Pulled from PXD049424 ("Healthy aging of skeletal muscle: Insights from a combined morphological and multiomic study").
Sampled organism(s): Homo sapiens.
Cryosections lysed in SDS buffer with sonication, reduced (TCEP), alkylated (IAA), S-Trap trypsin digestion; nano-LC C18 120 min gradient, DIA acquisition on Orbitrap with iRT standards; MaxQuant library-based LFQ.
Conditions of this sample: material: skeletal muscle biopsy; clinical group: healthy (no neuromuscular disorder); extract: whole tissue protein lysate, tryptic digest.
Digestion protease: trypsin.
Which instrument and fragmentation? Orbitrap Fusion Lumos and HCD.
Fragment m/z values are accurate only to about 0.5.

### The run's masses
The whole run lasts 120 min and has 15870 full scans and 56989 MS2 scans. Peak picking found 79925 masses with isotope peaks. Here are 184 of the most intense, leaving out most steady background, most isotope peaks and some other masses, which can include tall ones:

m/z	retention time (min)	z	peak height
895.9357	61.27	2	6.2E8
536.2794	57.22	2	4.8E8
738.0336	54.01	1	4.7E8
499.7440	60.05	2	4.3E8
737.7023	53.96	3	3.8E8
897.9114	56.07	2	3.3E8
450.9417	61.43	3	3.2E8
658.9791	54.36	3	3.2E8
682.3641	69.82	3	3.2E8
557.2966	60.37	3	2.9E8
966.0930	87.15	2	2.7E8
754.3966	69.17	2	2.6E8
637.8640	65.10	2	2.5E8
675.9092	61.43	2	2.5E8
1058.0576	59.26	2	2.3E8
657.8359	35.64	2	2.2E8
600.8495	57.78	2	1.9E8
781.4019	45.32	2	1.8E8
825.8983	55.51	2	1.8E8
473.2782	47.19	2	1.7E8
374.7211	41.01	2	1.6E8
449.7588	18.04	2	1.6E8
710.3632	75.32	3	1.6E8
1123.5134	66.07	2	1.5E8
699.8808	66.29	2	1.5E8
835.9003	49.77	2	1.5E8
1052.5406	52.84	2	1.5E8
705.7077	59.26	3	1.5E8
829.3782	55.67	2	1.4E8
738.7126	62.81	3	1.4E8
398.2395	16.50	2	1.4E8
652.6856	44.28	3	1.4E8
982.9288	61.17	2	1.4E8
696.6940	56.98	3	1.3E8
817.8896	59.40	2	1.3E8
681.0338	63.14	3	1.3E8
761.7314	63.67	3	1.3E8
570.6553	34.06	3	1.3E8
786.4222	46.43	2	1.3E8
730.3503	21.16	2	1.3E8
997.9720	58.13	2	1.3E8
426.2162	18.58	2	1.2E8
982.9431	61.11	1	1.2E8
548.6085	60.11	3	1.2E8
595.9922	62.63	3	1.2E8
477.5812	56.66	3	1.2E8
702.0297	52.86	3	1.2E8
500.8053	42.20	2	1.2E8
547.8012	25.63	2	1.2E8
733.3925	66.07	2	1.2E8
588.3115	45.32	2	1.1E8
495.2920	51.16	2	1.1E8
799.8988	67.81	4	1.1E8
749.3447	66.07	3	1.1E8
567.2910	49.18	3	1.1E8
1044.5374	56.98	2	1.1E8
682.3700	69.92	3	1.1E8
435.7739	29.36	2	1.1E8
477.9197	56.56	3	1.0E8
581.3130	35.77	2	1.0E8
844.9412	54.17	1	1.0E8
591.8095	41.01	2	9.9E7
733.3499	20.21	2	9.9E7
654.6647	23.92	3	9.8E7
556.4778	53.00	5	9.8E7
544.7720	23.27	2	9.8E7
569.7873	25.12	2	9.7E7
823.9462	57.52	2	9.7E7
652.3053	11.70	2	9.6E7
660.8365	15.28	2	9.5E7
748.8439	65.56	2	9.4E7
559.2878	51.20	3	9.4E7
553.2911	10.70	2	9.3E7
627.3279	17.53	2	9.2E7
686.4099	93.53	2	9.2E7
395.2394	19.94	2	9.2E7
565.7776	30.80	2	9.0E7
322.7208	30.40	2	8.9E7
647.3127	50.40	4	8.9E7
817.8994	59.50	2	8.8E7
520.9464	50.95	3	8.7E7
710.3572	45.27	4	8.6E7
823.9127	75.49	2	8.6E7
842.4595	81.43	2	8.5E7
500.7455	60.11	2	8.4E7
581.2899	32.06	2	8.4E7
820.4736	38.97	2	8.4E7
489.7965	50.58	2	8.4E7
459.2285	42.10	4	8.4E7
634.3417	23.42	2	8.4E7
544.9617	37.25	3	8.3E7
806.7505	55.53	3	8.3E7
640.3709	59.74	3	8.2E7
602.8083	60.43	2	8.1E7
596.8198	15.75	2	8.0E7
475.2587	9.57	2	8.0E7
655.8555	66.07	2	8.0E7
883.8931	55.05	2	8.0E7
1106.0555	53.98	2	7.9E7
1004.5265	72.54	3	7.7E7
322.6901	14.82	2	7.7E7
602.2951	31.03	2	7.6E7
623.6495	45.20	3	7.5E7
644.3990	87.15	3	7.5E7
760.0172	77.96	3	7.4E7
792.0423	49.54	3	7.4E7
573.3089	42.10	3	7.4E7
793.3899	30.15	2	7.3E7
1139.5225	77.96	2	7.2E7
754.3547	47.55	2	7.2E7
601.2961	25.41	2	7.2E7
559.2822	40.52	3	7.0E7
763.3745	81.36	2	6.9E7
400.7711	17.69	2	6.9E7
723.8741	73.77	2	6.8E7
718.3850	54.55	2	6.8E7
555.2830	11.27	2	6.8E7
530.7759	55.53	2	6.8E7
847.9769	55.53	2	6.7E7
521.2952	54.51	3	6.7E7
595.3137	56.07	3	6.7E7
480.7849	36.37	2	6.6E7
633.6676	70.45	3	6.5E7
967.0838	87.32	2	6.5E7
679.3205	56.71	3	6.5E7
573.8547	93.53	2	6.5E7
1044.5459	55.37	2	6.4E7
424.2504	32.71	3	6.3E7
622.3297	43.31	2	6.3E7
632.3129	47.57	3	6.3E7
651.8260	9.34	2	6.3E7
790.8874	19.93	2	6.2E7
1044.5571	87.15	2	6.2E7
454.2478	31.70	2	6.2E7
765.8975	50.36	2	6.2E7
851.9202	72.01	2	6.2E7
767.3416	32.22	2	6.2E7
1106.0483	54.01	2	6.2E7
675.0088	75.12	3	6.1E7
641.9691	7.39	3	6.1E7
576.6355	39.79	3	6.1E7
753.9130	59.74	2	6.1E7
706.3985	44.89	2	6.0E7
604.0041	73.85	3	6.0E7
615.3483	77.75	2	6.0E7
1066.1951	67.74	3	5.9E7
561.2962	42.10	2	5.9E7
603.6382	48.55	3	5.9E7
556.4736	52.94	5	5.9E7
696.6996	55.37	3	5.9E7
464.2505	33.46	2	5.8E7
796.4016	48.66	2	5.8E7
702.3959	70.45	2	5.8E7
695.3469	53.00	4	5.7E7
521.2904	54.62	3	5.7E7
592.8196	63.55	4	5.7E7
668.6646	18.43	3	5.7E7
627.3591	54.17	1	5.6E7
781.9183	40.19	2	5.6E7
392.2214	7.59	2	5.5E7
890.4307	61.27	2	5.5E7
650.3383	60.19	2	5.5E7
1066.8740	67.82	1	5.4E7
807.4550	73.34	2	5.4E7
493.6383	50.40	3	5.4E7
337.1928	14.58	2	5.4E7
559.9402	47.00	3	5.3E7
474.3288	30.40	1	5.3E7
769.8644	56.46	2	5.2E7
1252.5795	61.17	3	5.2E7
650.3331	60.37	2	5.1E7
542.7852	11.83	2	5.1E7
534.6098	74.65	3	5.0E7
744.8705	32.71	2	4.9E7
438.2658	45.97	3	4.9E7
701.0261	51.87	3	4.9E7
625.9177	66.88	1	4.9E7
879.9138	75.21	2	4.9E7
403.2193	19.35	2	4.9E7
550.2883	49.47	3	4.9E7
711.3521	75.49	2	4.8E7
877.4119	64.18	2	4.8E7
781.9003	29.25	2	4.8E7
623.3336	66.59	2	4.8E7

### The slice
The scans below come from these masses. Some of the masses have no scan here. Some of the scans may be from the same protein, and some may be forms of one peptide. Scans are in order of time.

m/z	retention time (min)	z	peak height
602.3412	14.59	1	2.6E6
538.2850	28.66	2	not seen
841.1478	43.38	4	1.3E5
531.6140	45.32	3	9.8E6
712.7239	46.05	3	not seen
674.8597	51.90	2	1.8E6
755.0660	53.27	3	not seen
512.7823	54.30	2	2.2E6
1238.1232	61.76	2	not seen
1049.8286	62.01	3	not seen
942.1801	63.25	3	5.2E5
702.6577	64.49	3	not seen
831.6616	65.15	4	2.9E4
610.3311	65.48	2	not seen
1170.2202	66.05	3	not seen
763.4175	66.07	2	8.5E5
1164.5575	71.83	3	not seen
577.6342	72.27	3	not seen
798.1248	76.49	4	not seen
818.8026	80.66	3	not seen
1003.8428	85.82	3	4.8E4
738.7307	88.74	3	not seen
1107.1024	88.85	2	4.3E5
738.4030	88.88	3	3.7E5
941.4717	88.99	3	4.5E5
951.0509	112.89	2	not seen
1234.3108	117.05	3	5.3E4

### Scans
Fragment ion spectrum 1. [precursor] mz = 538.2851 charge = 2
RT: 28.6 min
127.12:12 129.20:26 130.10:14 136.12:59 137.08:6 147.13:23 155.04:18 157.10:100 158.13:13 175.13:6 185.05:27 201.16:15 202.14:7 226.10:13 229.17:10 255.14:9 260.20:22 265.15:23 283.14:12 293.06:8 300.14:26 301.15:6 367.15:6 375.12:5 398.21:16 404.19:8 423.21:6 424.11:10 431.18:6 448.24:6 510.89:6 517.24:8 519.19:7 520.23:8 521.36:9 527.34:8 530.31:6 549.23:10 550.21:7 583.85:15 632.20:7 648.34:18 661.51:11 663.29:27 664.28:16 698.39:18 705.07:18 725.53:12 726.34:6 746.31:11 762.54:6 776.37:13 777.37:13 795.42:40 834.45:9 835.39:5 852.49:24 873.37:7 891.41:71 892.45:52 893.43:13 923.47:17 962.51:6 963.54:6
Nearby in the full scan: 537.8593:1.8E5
Interpreted peaks: 147.13 y(1), 157.10 a(2), 185.05 b(2), 260.20 y(2), 300.14 b(3), 375.12 y(3), 527.34 b(5), 549.23 y(5), 663.29 y(6), 776.37 y(7), 873.37 y(8)-H2O, 891.41 y(8), 892.45 y(8) isotope
Proposed sequence: AIDINSSDIK
Probability correct: 0.99
Source protein: Protein unc-45 homolog B (UNC45B, Q8IWX7)

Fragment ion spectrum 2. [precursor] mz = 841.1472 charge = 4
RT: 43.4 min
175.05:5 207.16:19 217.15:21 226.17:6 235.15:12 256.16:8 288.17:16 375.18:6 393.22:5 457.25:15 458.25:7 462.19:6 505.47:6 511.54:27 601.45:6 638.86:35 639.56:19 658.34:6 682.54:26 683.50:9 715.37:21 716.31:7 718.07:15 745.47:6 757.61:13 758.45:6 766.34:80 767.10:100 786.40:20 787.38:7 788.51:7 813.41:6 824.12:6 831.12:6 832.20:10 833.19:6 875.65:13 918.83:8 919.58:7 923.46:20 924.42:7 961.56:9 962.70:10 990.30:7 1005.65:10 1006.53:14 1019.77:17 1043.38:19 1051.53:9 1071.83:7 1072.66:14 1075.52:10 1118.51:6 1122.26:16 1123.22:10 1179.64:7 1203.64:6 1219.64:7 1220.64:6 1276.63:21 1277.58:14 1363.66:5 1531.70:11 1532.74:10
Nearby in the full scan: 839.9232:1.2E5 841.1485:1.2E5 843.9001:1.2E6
Interpreted peaks: 175.05 y(1), 207.16 a(2), 217.15 b(2)-H2O, 235.15 b(2), 288.17 b(3)-H2O, 375.18 b(4)-H2O, 393.22 b(4), 457.25 y(4), 638.86 y(12) 2+, 658.34 y(6), 682.54 y(13) 2+, 715.37 y(7), 716.31 y(7) isotope, 718.07 y(14) 2+, 766.34 y(15) 2+, 786.40 y(8), 787.38 y(8) isotope, 875.65 y(17) 2+, 918.83 y(18) 2+, 923.46 y(9), 924.42 y(9) isotope, 962.70 y(19) 2+, 1051.53 y(10), 1118.51 b(11), 1122.26 y(22) 2+, 1179.64 y(11), 1276.63 y(12), 1277.58 y(12) isotope, 1363.66 y(13), 1531.70 y(15), 1532.74 y(15) isotope
Proposed sequence: FSASSTLSSHITMSSSAFPASPKQHAGSNPGQR with an M+1 precursor
Probability correct: 0.35
Competing matches: none of these, probability 0.65
Source protein: Myotilin (MYOT, Q9UBF9), if the peptide is right

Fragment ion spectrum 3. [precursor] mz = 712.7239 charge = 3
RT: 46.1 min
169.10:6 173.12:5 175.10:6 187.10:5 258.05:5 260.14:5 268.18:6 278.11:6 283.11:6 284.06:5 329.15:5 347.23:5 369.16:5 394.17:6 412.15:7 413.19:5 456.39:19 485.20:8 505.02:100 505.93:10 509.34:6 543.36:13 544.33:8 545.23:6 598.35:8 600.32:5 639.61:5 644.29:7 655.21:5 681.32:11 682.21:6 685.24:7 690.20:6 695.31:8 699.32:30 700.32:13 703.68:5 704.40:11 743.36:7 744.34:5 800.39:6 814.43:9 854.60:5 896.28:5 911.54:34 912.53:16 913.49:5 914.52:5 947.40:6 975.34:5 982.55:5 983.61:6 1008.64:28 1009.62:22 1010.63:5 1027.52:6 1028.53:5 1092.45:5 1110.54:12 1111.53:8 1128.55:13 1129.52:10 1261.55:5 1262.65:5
Interpreted peaks: 169.10 b(2)-H2O, 187.10 b(2), 258.05 b(3), 260.14 y(2), 347.23 y(3), 412.15 b(5)-H2O, 456.39 y(9) 2+, 505.02 y(10) 2+, 543.36 y(5), 644.29 y(6), 743.36 y(7), 814.43 y(8), 911.54 y(9), 912.53 y(9) isotope, 1008.64 y(10), 1009.62 y(10) isotope, 1027.52 b(11), 1028.53 b(11) isotope, 1110.54 b(12)-H2O, 1111.53 b(12)-H2O isotope, 1128.55 b(12), 1129.52 b(12) isotope
Proposed sequence: EGAATPSKGDLTPPAVTPVSLK
Probability correct: 0.99
Source protein: Nascent polypeptide-associated complex subunit alpha, muscle-specific form (NACA, E9PAV3)

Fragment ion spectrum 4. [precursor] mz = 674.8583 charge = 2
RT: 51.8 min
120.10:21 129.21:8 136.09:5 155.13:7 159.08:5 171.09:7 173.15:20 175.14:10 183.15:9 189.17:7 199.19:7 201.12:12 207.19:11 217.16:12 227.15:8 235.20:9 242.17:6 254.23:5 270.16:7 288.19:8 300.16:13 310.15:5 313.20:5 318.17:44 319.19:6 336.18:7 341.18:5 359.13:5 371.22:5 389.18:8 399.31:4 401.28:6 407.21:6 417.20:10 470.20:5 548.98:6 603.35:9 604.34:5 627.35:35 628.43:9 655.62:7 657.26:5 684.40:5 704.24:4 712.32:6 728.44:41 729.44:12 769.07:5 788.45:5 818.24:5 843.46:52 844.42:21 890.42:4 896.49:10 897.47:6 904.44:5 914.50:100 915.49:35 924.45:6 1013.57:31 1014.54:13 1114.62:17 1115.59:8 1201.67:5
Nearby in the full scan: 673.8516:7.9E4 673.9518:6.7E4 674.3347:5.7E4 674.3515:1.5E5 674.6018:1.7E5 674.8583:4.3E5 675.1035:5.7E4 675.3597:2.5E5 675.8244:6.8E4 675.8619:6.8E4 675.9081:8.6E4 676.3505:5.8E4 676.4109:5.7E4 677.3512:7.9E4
Interpreted peaks: -
Proposed sequence: unassigned

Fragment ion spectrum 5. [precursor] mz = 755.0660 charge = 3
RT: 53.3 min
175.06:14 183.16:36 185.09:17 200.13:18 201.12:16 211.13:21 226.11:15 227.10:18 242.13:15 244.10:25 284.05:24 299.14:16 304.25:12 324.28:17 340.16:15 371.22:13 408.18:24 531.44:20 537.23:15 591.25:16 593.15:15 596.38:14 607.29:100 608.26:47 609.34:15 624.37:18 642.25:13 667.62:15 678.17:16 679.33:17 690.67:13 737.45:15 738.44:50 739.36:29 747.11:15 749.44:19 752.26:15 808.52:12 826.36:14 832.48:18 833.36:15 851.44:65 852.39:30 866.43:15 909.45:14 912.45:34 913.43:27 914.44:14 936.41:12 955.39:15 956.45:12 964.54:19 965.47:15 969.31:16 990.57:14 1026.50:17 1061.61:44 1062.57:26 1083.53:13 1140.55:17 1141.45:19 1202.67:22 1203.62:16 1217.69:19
Interpreted peaks: -
Proposed sequence: unassigned

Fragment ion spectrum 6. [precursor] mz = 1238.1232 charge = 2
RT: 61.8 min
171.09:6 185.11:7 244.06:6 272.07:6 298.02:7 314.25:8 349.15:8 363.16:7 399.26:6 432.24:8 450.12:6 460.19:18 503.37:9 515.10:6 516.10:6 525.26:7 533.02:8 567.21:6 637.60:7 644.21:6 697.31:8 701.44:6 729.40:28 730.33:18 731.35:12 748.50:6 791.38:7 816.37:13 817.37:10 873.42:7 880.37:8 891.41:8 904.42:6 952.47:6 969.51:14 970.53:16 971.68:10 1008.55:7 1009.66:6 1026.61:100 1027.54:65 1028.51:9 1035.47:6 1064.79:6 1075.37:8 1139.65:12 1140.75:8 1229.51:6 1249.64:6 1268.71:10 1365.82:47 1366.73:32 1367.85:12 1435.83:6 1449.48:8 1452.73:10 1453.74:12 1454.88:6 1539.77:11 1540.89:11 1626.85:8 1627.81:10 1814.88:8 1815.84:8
Interpreted peaks: 185.11 b(2)-NH3, 314.25 y(3)-NH3, 432.24 y(4), 503.37 y(5), 515.10 b(5)-H2O, 644.21 b(6)-NH3, 729.40 y(7), 748.50 b(7), 816.37 y(8), 1008.55 y(10)-H2O, 1026.61 y(10), 1027.54 y(10) isotope, 1139.65 y(11), 1140.75 y(11) isotope, 1268.71 y(12), 1365.82 y(13), 1366.73 y(13) isotope, 1435.83 y(14)-NH3, 1452.73 y(14), 1539.77 y(15), 1540.89 y(15) isotope, 1626.85 y(16), 1814.88 y(18)
Proposed sequence: NSPSFQSTSSSPEIPLSPEATLAK
Probability correct: 0.99
Source protein: Nascent polypeptide-associated complex subunit alpha, muscle-specific form (NACA, E9PAV3)

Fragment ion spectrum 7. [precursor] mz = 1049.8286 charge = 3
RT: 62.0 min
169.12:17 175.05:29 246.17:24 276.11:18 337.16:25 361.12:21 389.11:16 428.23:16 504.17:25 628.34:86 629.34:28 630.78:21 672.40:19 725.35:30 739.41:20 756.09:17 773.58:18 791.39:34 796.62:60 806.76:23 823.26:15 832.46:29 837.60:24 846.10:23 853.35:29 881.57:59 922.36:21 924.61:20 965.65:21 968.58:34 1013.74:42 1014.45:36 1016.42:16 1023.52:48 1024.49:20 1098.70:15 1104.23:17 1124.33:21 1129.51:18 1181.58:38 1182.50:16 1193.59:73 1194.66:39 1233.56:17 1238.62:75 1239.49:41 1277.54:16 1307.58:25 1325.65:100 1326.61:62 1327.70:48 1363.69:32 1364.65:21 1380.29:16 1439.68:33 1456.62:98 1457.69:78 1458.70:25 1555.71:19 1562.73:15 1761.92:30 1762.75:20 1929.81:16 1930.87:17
Interpreted peaks: 175.05 y(1), 276.11 b(2), 361.12 y(3), 389.11 b(3), 504.17 b(4), 628.34 y(6), 629.34 y(6) isotope, 739.41 b(12) 2+, 791.39 y(7), 796.62 b(13) 2+, 846.10 b(14) 2+, 922.36 y(8), 1016.42 b(8), 1023.52 y(9), 1024.49 y(9) isotope, 1104.23 b(20)-H2O 2+, 1129.51 b(9), 1181.58 y(11), 1182.50 y(11) isotope, 1238.62 y(12), 1239.49 y(12) isotope, 1307.58 y(13)-H2O, 1325.65 y(13), 1326.61 y(13) isotope, 1363.69 b(11), 1364.65 b(11) isotope, 1456.62 y(14), 1457.69 y(14) isotope, 1555.71 y(15)
Proposed sequence: C[+57.0215]DIDIRKDLYANNVMSGGTTMYPGIADR with an M+1 precursor
Probability correct: 0.85
Competing matches: none of these, probability 0.15
Source protein: Actin, alpha skeletal muscle (ACTA1, P68133)

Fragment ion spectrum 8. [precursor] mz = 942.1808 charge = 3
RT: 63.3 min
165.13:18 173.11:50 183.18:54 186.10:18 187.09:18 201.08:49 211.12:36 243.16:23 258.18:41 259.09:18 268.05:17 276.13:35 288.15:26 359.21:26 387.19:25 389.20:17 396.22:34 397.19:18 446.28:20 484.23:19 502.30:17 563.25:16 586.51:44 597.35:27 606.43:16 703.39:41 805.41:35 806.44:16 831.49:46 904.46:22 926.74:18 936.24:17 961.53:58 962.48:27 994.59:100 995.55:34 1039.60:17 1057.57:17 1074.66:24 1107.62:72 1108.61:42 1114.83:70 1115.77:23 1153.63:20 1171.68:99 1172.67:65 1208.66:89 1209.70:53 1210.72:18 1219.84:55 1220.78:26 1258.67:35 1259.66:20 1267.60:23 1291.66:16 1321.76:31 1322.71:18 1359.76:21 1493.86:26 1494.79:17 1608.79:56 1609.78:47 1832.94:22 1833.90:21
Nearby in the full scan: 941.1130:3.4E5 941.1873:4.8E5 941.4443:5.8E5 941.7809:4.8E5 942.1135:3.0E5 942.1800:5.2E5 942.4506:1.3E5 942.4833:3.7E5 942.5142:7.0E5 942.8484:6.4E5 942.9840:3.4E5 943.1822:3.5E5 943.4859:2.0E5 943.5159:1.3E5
Interpreted peaks: 173.11 a(2), 183.18 b(2)-H2O, 201.08 b(2), 243.16 y(2)-NH3, 258.18 b(3), 359.21 y(3), 387.19 b(4), 446.28 y(4), 484.23 b(5), 586.51 y(12) 2+, 597.35 b(6), 805.41 y(8), 806.44 y(8) isotope, 904.46 y(9), 936.24 p-H2O 3+, 961.53 y(10), 962.48 y(10) isotope, 1057.57 y(11)-NH3 or y(22)-NH3 2+, 1074.66 y(11), 1114.83 y(23) 2+, 1153.63 y(12)-H2O, 1171.68 y(12), 1172.67 y(12) isotope, 1219.84 y(25) 2+, 1258.67 y(13), 1259.66 y(13) isotope, 1359.76 y(14), 1832.94 y(19), 1833.90 y(19) isotope
Proposed sequence: SLGEPLPIGKPASSMTSPLGVNSSASVIK
Probability correct: 0.99
Source protein: Nascent polypeptide-associated complex subunit alpha, muscle-specific form (NACA, E9PAV3)

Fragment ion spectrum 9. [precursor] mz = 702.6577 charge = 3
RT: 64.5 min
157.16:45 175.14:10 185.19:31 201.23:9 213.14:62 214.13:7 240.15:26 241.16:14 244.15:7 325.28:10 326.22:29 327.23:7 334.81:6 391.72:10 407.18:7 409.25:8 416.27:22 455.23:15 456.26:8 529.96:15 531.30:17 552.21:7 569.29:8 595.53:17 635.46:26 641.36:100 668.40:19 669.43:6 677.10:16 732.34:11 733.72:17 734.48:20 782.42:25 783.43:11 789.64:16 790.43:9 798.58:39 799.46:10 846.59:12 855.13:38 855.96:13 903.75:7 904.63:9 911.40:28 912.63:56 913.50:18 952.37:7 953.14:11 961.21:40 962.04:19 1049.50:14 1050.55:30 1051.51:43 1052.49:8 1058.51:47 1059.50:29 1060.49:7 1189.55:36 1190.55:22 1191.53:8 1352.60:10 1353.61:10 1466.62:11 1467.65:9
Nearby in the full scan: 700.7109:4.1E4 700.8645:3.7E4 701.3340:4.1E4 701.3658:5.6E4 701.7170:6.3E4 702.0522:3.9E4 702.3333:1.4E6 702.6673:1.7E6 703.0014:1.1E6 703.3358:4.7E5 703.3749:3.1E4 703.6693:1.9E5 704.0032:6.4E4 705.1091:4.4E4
Interpreted peaks: 157.16 a(2) or y(1)-H2O, 175.14 y(1), 185.19 b(2), 334.81 y(5) 2+, 391.72 y(6) 2+, 416.27 y(3), 529.96 y(8) 2+, 531.30 y(4), 595.53 y(9) 2+, 641.36 y(15) 3+, 668.40 y(5), 669.43 y(5) isotope, 677.10 y(10) 2+, 734.48 y(11) 2+, 782.42 y(6), 783.43 y(6) isotope, 798.58 y(12) 2+, 855.13 y(13) 2+, 911.40 y(7), 912.63 y(14) 2+, 952.37 y(15)-H2O 2+, 961.21 y(15) 2+, 1058.51 y(8), 1059.50 y(8) isotope, 1189.55 y(9), 1190.55 y(9) isotope, 1352.60 y(10), 1353.61 y(10) isotope
Proposed sequence: ALPDIEN[+0.9840]YMFENHDQLR
Probability correct: 0.80
Competing matches: none of these, probability 0.20
Source protein: Protein unc-45 homolog B (UNC45B, Q8IWX7), if the peptide is right

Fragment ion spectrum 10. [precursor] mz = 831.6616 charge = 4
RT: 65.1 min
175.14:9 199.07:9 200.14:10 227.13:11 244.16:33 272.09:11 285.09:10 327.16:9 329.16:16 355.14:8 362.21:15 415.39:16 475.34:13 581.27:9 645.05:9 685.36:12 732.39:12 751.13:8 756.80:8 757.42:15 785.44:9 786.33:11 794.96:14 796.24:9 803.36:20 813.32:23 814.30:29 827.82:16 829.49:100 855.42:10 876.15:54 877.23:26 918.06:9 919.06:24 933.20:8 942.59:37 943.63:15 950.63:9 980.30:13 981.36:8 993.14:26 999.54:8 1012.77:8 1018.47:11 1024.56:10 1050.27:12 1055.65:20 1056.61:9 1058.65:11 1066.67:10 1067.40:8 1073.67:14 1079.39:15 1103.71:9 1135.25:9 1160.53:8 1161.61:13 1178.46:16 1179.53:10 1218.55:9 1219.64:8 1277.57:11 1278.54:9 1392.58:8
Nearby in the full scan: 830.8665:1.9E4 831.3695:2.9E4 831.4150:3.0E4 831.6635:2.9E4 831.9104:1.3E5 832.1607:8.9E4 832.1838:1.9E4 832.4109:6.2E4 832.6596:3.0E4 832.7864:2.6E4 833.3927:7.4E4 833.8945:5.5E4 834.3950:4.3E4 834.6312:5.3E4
Interpreted peaks: 244.16 a(2), 272.09 b(2), 329.16 b(3), 362.21 y(3), 415.39 y(8) 2+, 475.34 y(4), 685.36 b(7), 732.39 y(7), 794.96 b(22) 3+, 829.49 y(8), 942.59 y(9), 943.63 y(9) isotope, 980.30 b(10) or y(27) 3+, 993.14 b(19) 2+, 999.54 y(28) 3+, 1018.47 y(29) 3+, 1055.65 y(10), 1056.61 y(10) isotope, 1066.67 b(20) 2+, 1073.67 y(19) 2+, 1079.39 b(11), 1135.25 b(21) 2+, 1160.53 b(12)-H2O, 1178.46 b(12), 1179.53 b(12) isotope, 1277.57 b(13), 1278.54 b(13) isotope, 1392.58 b(14)
Proposed sequence: C[+57.0215]Q[-17.0265]GGNNAGHTVVVDGKEYDFHLLPSGIINTK
Probability correct: 0.45
Competing matches: C[+57.0215]QGGN[-17.0265]NAGHTVVVDGKEYDFHLLPSGIINTK, probability 0.15; C[+57.0215]QGGNN[-17.0265]AGHTVVVDGKEYDFHLLPSGIINTK, probability 0.15; none of these, probability 0.25
The doubt is over which residue is modified.
Source protein: Adenylosuccinate synthetase isozyme 1 (ADSS1, Q8N142), if the peptide is right

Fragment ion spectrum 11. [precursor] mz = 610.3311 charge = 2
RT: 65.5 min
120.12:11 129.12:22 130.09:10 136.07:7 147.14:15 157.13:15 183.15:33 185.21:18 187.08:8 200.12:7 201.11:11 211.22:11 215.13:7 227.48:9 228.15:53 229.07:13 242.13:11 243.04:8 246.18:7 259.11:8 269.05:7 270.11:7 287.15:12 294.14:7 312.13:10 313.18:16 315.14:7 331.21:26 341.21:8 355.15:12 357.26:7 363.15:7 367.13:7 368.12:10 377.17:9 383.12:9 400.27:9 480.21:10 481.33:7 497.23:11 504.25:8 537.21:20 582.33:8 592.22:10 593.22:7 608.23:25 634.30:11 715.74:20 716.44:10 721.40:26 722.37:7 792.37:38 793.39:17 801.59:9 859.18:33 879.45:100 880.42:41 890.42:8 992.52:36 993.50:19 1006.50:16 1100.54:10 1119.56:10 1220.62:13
Interpreted peaks: 129.12 b(2), 147.14 y(1), 200.12 a(3), 228.15 b(3), 246.18 y(2), 313.18 a(4), 341.21 b(4), 377.17 y(3), 400.27 a(5), 497.23 y(9) 2+, 537.21 y(4), 608.23 y(5), 721.40 y(6), 722.37 y(6) isotope, 792.37 y(7), 793.39 y(7) isotope, 879.45 y(8), 880.42 y(8) isotope, 992.52 y(9), 993.50 y(9) isotope
Proposed sequence: AGVISALAC[+57.0215]MVK
Probability correct: 0.99
Source protein: Protein unc-45 homolog B (UNC45B, Q8IWX7)

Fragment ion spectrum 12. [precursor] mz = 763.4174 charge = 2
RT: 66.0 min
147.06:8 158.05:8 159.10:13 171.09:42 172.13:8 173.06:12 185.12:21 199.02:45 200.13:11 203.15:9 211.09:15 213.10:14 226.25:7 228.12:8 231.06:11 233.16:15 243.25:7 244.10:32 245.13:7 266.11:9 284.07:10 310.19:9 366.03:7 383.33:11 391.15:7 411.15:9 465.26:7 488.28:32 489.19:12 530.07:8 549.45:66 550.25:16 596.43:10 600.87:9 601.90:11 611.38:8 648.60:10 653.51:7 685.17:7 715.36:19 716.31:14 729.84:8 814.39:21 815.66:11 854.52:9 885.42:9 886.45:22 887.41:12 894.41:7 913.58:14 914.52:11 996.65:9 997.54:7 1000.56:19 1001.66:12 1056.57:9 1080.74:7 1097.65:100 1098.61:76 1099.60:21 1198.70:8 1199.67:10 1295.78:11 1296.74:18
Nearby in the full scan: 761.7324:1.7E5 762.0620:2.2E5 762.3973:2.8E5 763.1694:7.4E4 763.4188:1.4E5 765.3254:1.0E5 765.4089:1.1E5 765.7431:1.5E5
Interpreted peaks: 147.06 y(1), 203.15 a(2), 213.10 b(2)-H2O, 226.25 y(2)-H2O, 231.06 b(2), 244.10 y(2), 310.19 b(3)-H2O, 391.15 y(3), 411.15 b(4)-H2O, 488.28 y(4), 489.19 y(4) isotope, 549.45 y(10) 2+, 648.60 y(12) 2+, 715.36 y(6), 814.39 y(7), 913.58 y(8), 914.52 y(8) isotope, 1000.56 y(9), 1001.66 y(9) isotope, 1097.65 y(10), 1098.61 y(10) isotope, 1198.70 y(11), 1295.78 y(12)
Proposed sequence: ETPTPSVVNLPFPK
Probability correct: 0.99
Source protein: Nascent polypeptide-associated complex subunit alpha, muscle-specific form (NACA, E9PAV3)

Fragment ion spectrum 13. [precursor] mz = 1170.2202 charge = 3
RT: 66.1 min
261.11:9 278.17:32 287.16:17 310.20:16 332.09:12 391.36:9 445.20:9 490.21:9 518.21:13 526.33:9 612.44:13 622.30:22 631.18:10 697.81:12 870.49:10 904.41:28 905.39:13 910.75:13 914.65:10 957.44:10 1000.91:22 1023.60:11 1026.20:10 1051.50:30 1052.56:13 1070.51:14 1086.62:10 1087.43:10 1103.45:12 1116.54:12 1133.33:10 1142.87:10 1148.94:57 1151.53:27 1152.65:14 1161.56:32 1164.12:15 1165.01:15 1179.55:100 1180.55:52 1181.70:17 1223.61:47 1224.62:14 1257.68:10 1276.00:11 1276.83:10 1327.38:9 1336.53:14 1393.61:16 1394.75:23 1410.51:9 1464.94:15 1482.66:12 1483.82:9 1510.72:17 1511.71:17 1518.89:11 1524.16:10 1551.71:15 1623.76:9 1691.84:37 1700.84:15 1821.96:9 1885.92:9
Interpreted peaks: 261.11 y(2)-NH3, 278.17 y(2), 287.16 b(2)-NH3, 391.36 y(3), 526.33 b(8) 2+, 612.44 y(10) 2+, 904.41 b(7), 905.39 b(7) isotope, 914.65 y(16) 2+ or b(15) 2+, 957.44 y(8), 1051.50 b(8), 1052.56 b(8) isotope, 1086.62 b(19) 2+ or y(9), 1116.54 y(20) 2+, 1151.53 a(9), 1161.56 b(9)-H2O, 1164.12 p-H2O 3+, 1165.01 y(21) 2+, 1179.55 b(9), 1180.55 b(9) isotope, 1223.61 y(10), 1224.62 y(10) isotope, 1276.00 b(22) 2+, 1336.53 y(11), 1393.61 y(12), 1510.72 b(12), 1511.71 b(12) isotope, 1551.71 y(14), 1623.76 b(13)
Proposed sequence: FRC[+57.0215]PETLFQPSFIGM[+15.9949]ESAGIHETTYNSIMK with an M+1 precursor
Probability correct: 0.90
Source protein: Actin, alpha skeletal muscle (ACTA1, P68133) (or a close relative)

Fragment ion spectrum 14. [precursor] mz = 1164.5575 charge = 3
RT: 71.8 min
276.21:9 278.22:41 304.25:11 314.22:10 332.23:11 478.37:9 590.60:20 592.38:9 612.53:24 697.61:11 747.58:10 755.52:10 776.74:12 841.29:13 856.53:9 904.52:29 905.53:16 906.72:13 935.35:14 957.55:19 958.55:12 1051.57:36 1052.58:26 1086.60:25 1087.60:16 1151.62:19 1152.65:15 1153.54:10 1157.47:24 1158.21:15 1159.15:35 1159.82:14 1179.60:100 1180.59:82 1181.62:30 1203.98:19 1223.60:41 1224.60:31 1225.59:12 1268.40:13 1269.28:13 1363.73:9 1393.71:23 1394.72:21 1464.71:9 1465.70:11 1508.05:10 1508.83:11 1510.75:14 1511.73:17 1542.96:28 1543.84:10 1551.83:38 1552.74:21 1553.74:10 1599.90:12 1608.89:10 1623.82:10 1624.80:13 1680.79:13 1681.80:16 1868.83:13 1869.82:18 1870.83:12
Interpreted peaks: 276.21 a(2), 278.22 y(2), 304.25 b(2), 478.37 y(4), 590.60 b(9) 2+, 592.38 y(5), 612.53 y(10) 2+, 697.61 y(12) 2+, 755.52 y(6), 776.74 y(14) 2+, 841.29 y(15) 2+ or b(14) 2+, 856.53 y(7), 904.52 b(7), 905.53 b(7) isotope, 957.55 y(8), 958.55 y(8) isotope, 1051.57 b(8), 1052.58 b(8) isotope, 1086.60 y(9), 1087.60 y(9) isotope, 1151.62 a(9), 1157.47 y(21) 2+, 1179.60 b(9), 1180.59 b(9) isotope, 1203.98 b(21) 2+, 1223.60 y(10), 1224.60 y(10) isotope, 1268.40 b(22) 2+, 1363.73 b(11), 1393.71 y(12), 1394.72 y(12) isotope, 1464.71 y(13), 1508.05 b(26) 2+, 1510.75 b(12), 1551.83 y(14), 1552.74 y(14) isotope, 1623.82 b(13), 1624.80 b(13) isotope, 1680.79 y(15) or b(14), 1868.83 y(17), 1869.82 y(17) isotope
Proposed sequence: FRC[+57.0215]PETLFQPSFIGMESAGIHETTYNSIMK
Probability correct: 0.99
Source protein: Actin, alpha skeletal muscle (ACTA1, P68133) (or a close relative)

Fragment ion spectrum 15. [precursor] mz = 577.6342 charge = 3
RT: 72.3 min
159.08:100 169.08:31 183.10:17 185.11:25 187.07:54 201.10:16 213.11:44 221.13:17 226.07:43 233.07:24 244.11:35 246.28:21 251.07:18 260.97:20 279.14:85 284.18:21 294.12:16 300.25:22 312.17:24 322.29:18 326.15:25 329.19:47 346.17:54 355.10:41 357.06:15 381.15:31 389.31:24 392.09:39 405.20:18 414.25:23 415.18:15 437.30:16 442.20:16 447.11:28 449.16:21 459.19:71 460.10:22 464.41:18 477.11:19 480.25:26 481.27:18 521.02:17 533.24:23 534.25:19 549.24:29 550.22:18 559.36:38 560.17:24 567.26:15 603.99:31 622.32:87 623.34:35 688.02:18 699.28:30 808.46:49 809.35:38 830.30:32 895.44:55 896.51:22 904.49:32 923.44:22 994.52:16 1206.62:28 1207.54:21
Interpreted peaks: 159.08 imm W, 169.08 b(2)-H2O, 187.07 b(2), 226.07 b(3)-H2O, 244.11 b(3), 329.19 y(3)-NH3 or a(4), 346.17 y(3), 357.06 b(4), 442.20 y(4)-NH3, 459.19 y(4), 460.10 y(4) isotope, 603.99 y(10) 2+, 622.32 y(5) or b(7), 688.02 y(12) 2+, 808.46 y(6), 895.44 y(7), 896.51 y(7) isotope, 923.44 b(10), 994.52 y(8), 1206.62 y(10), 1207.54 y(10) isotope
Proposed sequence: VSGLPAPDVSWYLNGR
Probability correct: 0.99
Source protein: Myotilin (MYOT, Q9UBF9)

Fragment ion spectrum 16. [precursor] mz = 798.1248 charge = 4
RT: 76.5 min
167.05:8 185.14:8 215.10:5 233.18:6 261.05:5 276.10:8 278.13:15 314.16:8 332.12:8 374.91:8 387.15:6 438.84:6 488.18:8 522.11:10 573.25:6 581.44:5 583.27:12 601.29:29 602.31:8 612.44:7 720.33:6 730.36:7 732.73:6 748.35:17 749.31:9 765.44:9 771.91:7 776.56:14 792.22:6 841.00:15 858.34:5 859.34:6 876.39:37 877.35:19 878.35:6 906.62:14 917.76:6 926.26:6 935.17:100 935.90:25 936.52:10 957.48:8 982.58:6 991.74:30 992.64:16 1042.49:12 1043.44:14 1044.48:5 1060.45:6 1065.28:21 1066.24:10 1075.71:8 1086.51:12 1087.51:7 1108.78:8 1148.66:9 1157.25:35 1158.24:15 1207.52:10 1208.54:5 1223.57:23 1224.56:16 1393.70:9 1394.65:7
Interpreted peaks: 261.05 y(2)-NH3, 278.13 y(2), 387.15 b(3), 488.18 b(4), 573.25 a(5), 583.27 b(5)-H2O, 601.29 b(5), 602.31 b(5) isotope, 612.44 y(10) 2+, 720.33 a(6), 730.36 b(6)-H2O, 748.35 b(6), 749.31 b(6) isotope, 776.56 y(14) 2+, 841.00 y(15) 2+, 858.34 b(7)-H2O, 859.34 b(7)-NH3, 876.39 b(7), 877.35 b(7) isotope, 906.62 y(16) 2+, 935.17 y(17) 2+, 957.48 y(8), 982.58 y(18)-H2O 2+, 991.74 y(18) 2+, 1042.49 b(9)-H2O, 1060.45 b(9), 1065.28 y(19) 2+, 1086.51 y(9), 1087.51 y(9) isotope, 1108.78 y(20) 2+, 1157.25 y(21) 2+, 1207.52 b(10), 1223.57 y(10), 1224.56 y(10) isotope, 1393.70 y(12), 1394.65 y(12) isotope
Proposed sequence: C[+57.0215]PETLFQPSFIGMESAGIHETTYNSIMK with an M+1 precursor
Probability correct: 0.90
Source protein: Actin, alpha skeletal muscle (ACTA1, P68133) (or a close relative)

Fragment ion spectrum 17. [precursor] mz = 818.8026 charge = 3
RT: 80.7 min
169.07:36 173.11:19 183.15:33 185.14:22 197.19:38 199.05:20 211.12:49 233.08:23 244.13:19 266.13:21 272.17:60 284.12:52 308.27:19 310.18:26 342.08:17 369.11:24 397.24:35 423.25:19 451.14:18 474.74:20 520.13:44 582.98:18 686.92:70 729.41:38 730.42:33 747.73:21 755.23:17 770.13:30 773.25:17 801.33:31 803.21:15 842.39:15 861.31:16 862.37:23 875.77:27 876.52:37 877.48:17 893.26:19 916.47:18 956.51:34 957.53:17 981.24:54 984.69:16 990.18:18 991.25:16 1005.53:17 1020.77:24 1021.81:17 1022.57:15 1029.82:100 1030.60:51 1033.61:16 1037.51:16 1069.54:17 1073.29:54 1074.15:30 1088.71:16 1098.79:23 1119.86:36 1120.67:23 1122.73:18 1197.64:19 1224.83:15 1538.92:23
Interpreted peaks: 183.15 a(2), 199.05 b(4) 2+, 211.12 b(2), 310.18 b(3), 397.24 b(4), 686.92 y(19) 3+, 729.41 y(7), 770.13 y(14) 2+, 801.33 b(8), 842.39 y(8), 875.77 y(16) 2+, 916.47 b(9), 956.51 y(9), 957.53 y(9) isotope, 981.24 y(18) 2+, 990.18 b(19)-H2O 2+, 1020.77 y(19)-H2O 2+, 1029.82 y(19) 2+, 1073.29 y(20) 2+, 1122.73 y(21) 2+, 1197.64 y(11), 1538.92 y(14)
Proposed sequence: IPVSPPLPDPEDLKNLPSSVLVK
Probability correct: 0.99
Source protein: Nascent polypeptide-associated complex subunit alpha, muscle-specific form (NACA, E9PAV3)

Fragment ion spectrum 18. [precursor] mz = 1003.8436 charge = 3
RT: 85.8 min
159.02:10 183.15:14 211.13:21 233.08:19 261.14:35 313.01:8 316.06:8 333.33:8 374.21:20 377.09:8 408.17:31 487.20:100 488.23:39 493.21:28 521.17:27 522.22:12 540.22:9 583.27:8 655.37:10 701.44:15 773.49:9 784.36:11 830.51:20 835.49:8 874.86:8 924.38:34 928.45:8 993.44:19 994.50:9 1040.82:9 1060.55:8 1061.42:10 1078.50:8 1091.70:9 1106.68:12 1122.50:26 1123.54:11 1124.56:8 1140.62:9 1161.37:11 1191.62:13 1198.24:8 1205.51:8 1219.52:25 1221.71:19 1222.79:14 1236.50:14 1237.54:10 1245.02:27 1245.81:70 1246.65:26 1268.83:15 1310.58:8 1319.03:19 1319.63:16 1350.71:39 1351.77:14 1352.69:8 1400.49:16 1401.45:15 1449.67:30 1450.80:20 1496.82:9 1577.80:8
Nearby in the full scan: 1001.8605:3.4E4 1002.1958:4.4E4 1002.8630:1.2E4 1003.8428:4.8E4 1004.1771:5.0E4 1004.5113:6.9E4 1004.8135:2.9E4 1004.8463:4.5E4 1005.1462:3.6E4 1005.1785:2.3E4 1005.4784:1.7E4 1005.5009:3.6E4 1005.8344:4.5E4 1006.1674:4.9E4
Interpreted peaks: 159.02 imm W, 183.15 a(2), 211.13 b(2), 261.14 b(4) 2+, 316.06 y(2)-NH3, 374.21 b(3), 487.20 y(4), 488.23 y(4) isotope, 493.21 a(4), 521.17 b(4), 522.22 b(4) isotope, 583.27 y(5)-NH3, 701.44 y(6), 830.51 b(14) 2+ or y(7), 993.44 y(8), 994.50 y(8) isotope, 1060.55 b(9), 1122.50 y(9), 1123.54 y(9) isotope, 1161.37 y(19) 2+, 1191.62 b(10), 1205.51 b(20) 2+, 1221.71 y(10), 1222.79 y(10) isotope, 1245.02 y(21) 2+, 1310.58 b(22) 2+, 1319.03 y(22) 2+, 1350.71 y(11), 1351.77 y(11) isotope, 1400.49 y(23) 2+, 1449.67 y(12), 1450.80 y(12) isotope, 1577.80 y(13)
Proposed sequence: IPYFPANQEMLQKVEVEYETLPGWK
Probability correct: 0.99
Source protein: Adenylosuccinate synthetase isozyme 1 (ADSS1, Q8N142)

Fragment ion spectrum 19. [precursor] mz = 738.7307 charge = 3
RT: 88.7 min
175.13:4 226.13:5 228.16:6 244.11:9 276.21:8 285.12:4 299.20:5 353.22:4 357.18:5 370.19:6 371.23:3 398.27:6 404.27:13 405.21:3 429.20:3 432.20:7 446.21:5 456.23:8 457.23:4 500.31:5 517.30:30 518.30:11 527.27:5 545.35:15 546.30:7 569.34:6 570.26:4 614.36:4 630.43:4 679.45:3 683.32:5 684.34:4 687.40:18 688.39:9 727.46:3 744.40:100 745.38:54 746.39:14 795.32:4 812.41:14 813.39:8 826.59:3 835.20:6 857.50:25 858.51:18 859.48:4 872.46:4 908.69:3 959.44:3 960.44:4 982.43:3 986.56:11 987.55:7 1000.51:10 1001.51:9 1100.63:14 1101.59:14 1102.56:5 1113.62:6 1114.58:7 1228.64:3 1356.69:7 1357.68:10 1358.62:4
Interpreted peaks: 175.13 y(1), 276.21 y(2), 299.20 a(4), 370.19 a(5), 398.27 b(5), 404.27 y(3), 405.21 y(3) isotope, 500.31 y(4)-NH3, 517.30 y(4), 518.30 y(4) isotope, 527.27 b(6)-H2O, 545.35 b(6), 546.30 b(6) isotope, 630.43 y(5), 679.45 b(13) 2+, 687.40 y(6), 688.39 y(6) isotope, 744.40 y(7), 745.38 y(7) isotope, 857.50 y(8), 872.46 b(9), 986.56 y(9), 987.55 y(9) isotope, 1000.51 b(10), 1113.62 b(11), 1228.64 b(12), 1357.68 b(13), 1358.62 b(13) isotope
Proposed sequence: VGIGAFPTEQIN[+0.9840]EIGGLLQTR
Probability correct: 0.50
Competing matches: VGIGAFPTEQ[+0.9840]INEIGGLLQTR, probability 0.45
The doubt is over which residue is modified.
Source protein: Adenylosuccinate synthetase isozyme 1 (ADSS1, Q8N142)

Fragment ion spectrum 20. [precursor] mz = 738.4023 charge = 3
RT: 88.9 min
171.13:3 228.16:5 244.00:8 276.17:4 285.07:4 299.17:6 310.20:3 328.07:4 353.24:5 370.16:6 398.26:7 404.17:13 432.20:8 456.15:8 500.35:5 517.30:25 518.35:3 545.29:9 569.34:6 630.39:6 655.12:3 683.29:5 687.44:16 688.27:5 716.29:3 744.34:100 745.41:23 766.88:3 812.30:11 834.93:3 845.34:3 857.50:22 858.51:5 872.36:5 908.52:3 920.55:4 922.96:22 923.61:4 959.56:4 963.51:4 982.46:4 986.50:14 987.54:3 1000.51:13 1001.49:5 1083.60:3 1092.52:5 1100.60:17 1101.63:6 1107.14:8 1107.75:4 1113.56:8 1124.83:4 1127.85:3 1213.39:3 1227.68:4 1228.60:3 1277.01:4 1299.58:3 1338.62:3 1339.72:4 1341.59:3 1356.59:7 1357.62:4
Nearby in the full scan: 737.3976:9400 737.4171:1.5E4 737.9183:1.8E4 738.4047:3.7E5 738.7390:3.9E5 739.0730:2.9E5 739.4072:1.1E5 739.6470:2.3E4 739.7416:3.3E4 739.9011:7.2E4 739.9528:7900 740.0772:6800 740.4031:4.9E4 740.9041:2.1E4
Interpreted peaks: 276.17 y(2), 299.17 a(4), 398.26 b(5), 404.17 y(3), 517.30 y(4), 518.35 y(4) isotope, 545.29 b(6), 630.39 y(5), 687.44 y(6), 688.27 y(6) isotope, 744.34 y(7), 745.41 y(7) isotope, 834.93 y(15) 2+, 857.50 y(8), 858.51 y(8) isotope, 872.36 b(9), 908.52 y(16) 2+, 982.46 b(10)-H2O, 986.50 y(9), 987.54 y(9) isotope, 1000.51 b(10), 1001.49 b(10) isotope, 1083.60 y(10)-NH3, 1100.60 y(10), 1101.63 y(10) isotope, 1113.56 b(11), 1227.68 b(12), 1228.60 b(12) isotope, 1338.62 b(13)-H2O, 1356.59 b(13), 1357.62 b(13) isotope
Proposed sequence: VGIGAFPTEQINEIGGLLQTR
Probability correct: 0.99
Source protein: Adenylosuccinate synthetase isozyme 1 (ADSS1, Q8N142)

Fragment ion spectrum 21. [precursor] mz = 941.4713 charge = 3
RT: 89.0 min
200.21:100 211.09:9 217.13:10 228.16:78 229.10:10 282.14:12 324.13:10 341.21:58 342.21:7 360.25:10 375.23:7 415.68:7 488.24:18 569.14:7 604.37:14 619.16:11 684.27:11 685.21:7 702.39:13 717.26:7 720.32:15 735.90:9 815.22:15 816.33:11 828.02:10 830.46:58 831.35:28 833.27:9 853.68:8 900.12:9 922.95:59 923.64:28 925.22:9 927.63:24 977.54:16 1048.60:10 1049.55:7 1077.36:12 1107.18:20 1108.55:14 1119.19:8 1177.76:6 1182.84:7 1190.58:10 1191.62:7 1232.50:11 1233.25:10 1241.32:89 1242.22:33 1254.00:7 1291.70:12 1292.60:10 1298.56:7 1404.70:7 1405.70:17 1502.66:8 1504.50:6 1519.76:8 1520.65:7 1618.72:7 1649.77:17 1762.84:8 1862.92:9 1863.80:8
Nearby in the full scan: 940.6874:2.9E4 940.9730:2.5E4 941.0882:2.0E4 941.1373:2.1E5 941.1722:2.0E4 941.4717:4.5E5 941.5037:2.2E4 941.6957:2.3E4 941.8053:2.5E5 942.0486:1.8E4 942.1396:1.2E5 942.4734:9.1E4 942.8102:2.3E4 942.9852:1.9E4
Interpreted peaks: 200.21 a(2), 211.09 b(2)-NH3, 228.16 b(2), 324.13 b(3)-NH3, 341.21 b(3), 375.23 y(3), 415.68 y(7) 2+, 604.37 y(5), 828.02 y(21) 3+, 830.46 y(7), 831.35 y(7) isotope, 922.95 b(16) 2+, 977.54 y(8), 1048.60 y(9), 1049.55 y(9) isotope, 1119.19 y(19) 2+, 1177.76 y(10), 1241.32 y(21) 2+, 1291.70 y(11), 1292.60 y(11) isotope, 1404.70 y(12), 1519.76 y(13), 1520.65 y(13) isotope, 1862.92 y(16), 1863.80 y(16) isotope
Proposed sequence: NLIPFDQMTIEDLNEAFPETKLDK with an M+1 precursor
Probability correct: 0.85
Competing matches: none of these, probability 0.15
Source protein: ATP synthase peripheral stalk subunit d, mitochondrial (ATP5PD, O75947)

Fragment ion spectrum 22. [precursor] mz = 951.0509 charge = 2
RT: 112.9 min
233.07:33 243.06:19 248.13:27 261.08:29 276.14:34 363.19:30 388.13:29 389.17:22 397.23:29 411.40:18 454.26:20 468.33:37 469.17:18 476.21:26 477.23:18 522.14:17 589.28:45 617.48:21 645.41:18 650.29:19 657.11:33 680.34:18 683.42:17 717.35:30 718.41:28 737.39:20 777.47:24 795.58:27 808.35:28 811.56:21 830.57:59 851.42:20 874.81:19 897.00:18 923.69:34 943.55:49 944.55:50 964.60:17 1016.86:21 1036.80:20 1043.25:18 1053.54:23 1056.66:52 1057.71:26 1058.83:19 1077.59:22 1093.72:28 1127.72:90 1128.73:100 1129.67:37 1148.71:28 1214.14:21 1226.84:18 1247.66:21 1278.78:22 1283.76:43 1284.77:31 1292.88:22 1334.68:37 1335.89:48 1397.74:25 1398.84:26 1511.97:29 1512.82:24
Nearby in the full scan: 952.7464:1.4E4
Interpreted peaks: 233.07 a(2), 243.06 b(2)-H2O, 248.13 y(2), 261.08 b(2), 363.19 y(3), 389.17 b(3), 476.21 y(4), 589.28 y(5), 717.35 y(6), 811.56 y(15)-H2O 2+, 830.57 y(7), 943.55 y(8), 1053.54 b(10)-NH3, 1056.66 y(9), 1057.71 y(9) isotope, 1127.72 y(10), 1226.84 y(11), 1283.76 y(12), 1284.77 y(12) isotope, 1397.74 y(13), 1398.84 y(13) isotope, 1511.97 y(14), 1512.82 y(14) isotope
Proposed sequence: IFQNNGVALLLQLLDTK with an M+1 precursor
Probability correct: 0.99
Source protein: Protein unc-45 homolog B (UNC45B, Q8IWX7)

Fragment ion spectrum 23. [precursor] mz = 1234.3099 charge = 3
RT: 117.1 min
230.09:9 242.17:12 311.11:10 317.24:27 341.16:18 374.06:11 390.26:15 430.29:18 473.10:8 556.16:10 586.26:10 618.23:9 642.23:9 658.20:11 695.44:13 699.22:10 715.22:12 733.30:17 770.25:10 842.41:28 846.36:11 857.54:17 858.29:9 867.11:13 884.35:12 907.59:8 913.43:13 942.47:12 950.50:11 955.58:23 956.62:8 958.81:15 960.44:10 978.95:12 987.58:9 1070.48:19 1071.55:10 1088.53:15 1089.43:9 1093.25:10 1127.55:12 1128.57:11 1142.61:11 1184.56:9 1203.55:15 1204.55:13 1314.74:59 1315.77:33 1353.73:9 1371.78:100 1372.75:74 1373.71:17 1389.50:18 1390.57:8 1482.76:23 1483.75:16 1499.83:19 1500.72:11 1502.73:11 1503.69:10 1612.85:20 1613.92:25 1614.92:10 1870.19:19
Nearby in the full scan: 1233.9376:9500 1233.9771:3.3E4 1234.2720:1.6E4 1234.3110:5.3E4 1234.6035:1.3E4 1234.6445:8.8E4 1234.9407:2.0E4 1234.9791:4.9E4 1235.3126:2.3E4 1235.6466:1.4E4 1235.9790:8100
Interpreted peaks: 242.17 y(2)-H2O, 317.24 y(3), 430.29 y(4), 586.26 b(5)-NH3, 695.44 b(12) 2+, 842.41 y(8), 955.58 y(9), 956.62 y(9) isotope, 960.44 b(8)-NH3, 978.95 b(18)-H2O 2+, 1070.48 y(10), 1071.55 y(10) isotope, 1184.56 b(22)-H2O 2+, 1314.74 y(12), 1371.78 y(13), 1372.75 y(13) isotope, 1389.50 b(12), 1390.57 b(12) isotope, 1482.76 y(14)-NH3, 1499.83 y(14), 1500.72 y(14) isotope, 1502.73 b(13), 1503.69 b(13) isotope, 1612.85 y(15)
Proposed sequence: FDPQDMDKNLNAIQTVSGILQGPFDLGNQLLGLK with an M+1 precursor
Probability correct: 0.90
Source protein: Protein unc-45 homolog B (UNC45B, Q8IWX7)

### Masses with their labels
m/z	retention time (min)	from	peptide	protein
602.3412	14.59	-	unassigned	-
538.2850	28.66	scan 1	AIDINSSDIK	UNC45B
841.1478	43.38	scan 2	FSASSTLSSHITMSSSAFPASPKQHAGSNPGQR with an M+1 precursor (only a guess)	MYOT, if the peptide is right
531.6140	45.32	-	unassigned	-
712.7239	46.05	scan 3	EGAATPSKGDLTPPAVTPVSLK	NACA
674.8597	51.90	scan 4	unassigned	-
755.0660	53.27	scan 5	unassigned	-
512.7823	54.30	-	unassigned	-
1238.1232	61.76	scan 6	NSPSFQSTSSSPEIPLSPEATLAK	NACA
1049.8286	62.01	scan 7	C[+57.0215]DIDIRKDLYANNVMSGGTTMYPGIADR with an M+1 precursor	ACTA1
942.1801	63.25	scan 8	SLGEPLPIGKPASSMTSPLGVNSSASVIK	NACA
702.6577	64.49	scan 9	ALPDIEN[+0.9840]YMFENHDQLR (uncertain)	UNC45B, if the peptide is right
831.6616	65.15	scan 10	C[+57.0215]Q[-17.0265]GGNNAGHTVVVDGKEYDFHLLPSGIINTK (only a guess)	ADSS1, if the peptide is right
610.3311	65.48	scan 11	AGVISALAC[+57.0215]MVK	UNC45B
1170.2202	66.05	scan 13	FRC[+57.0215]PETLFQPSFIGM[+15.9949]ESAGIHETTYNSIMK with an M+1 precursor	ACTA1 (or a close relative)
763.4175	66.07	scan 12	ETPTPSVVNLPFPK	NACA
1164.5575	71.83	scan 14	FRC[+57.0215]PETLFQPSFIGMESAGIHETTYNSIMK	ACTA1 (or a close relative)
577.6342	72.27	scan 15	VSGLPAPDVSWYLNGR	MYOT
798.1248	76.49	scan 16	C[+57.0215]PETLFQPSFIGMESAGIHETTYNSIMK with an M+1 precursor	ACTA1 (or a close relative)
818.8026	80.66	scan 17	IPVSPPLPDPEDLKNLPSSVLVK	NACA
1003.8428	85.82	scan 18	IPYFPANQEMLQKVEVEYETLPGWK	ADSS1
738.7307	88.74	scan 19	VGIGAFPTEQIN[+0.9840]EIGGLLQTR (site uncertain)	ADSS1
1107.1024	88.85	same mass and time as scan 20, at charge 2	VGIGAFPTEQINEIGGLLQTR	ADSS1
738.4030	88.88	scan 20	VGIGAFPTEQINEIGGLLQTR	ADSS1
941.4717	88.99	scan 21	NLIPFDQMTIEDLNEAFPETKLDK with an M+1 precursor	ATP5PD
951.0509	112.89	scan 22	IFQNNGVALLLQLLDTK with an M+1 precursor	UNC45B
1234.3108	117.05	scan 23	FDPQDMDKNLNAIQTVSGILQGPFDLGNQLLGLK with an M+1 precursor	UNC45B

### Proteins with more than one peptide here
- Scans 1, 11, 22 and 23: 4 peptides of Protein unc-45 homolog B (UNC45B, Q8IWX7). These scans cover residues 69-78, 175-191, 387-420 and 628-639 of its 931 residues. Scan 9 may belong here too.
- Scans 3, 6, 8, 12 and 17: 5 peptides of Nascent polypeptide-associated complex subunit alpha, muscle-specific form (NACA, E9PAV3). These scans cover residues 503-525, 569-592, 594-622, 884-897 and 1423-1444 of its 2078 residues.
- Scans 7, 13, 14 and 16: 3 peptides of Actin, alpha skeletal muscle (ACTA1, P68133). These scans cover residues 257-314 of its 377 residues. 2 of the peptides could also come from a close relative.
- Scans 18, 19 and 20: 2 peptides of Adenylosuccinate synthetase isozyme 1 (ADSS1, Q8N142). These scans cover residues 305-325 and 386-410 of its 457 residues. Scan 10 may belong here too.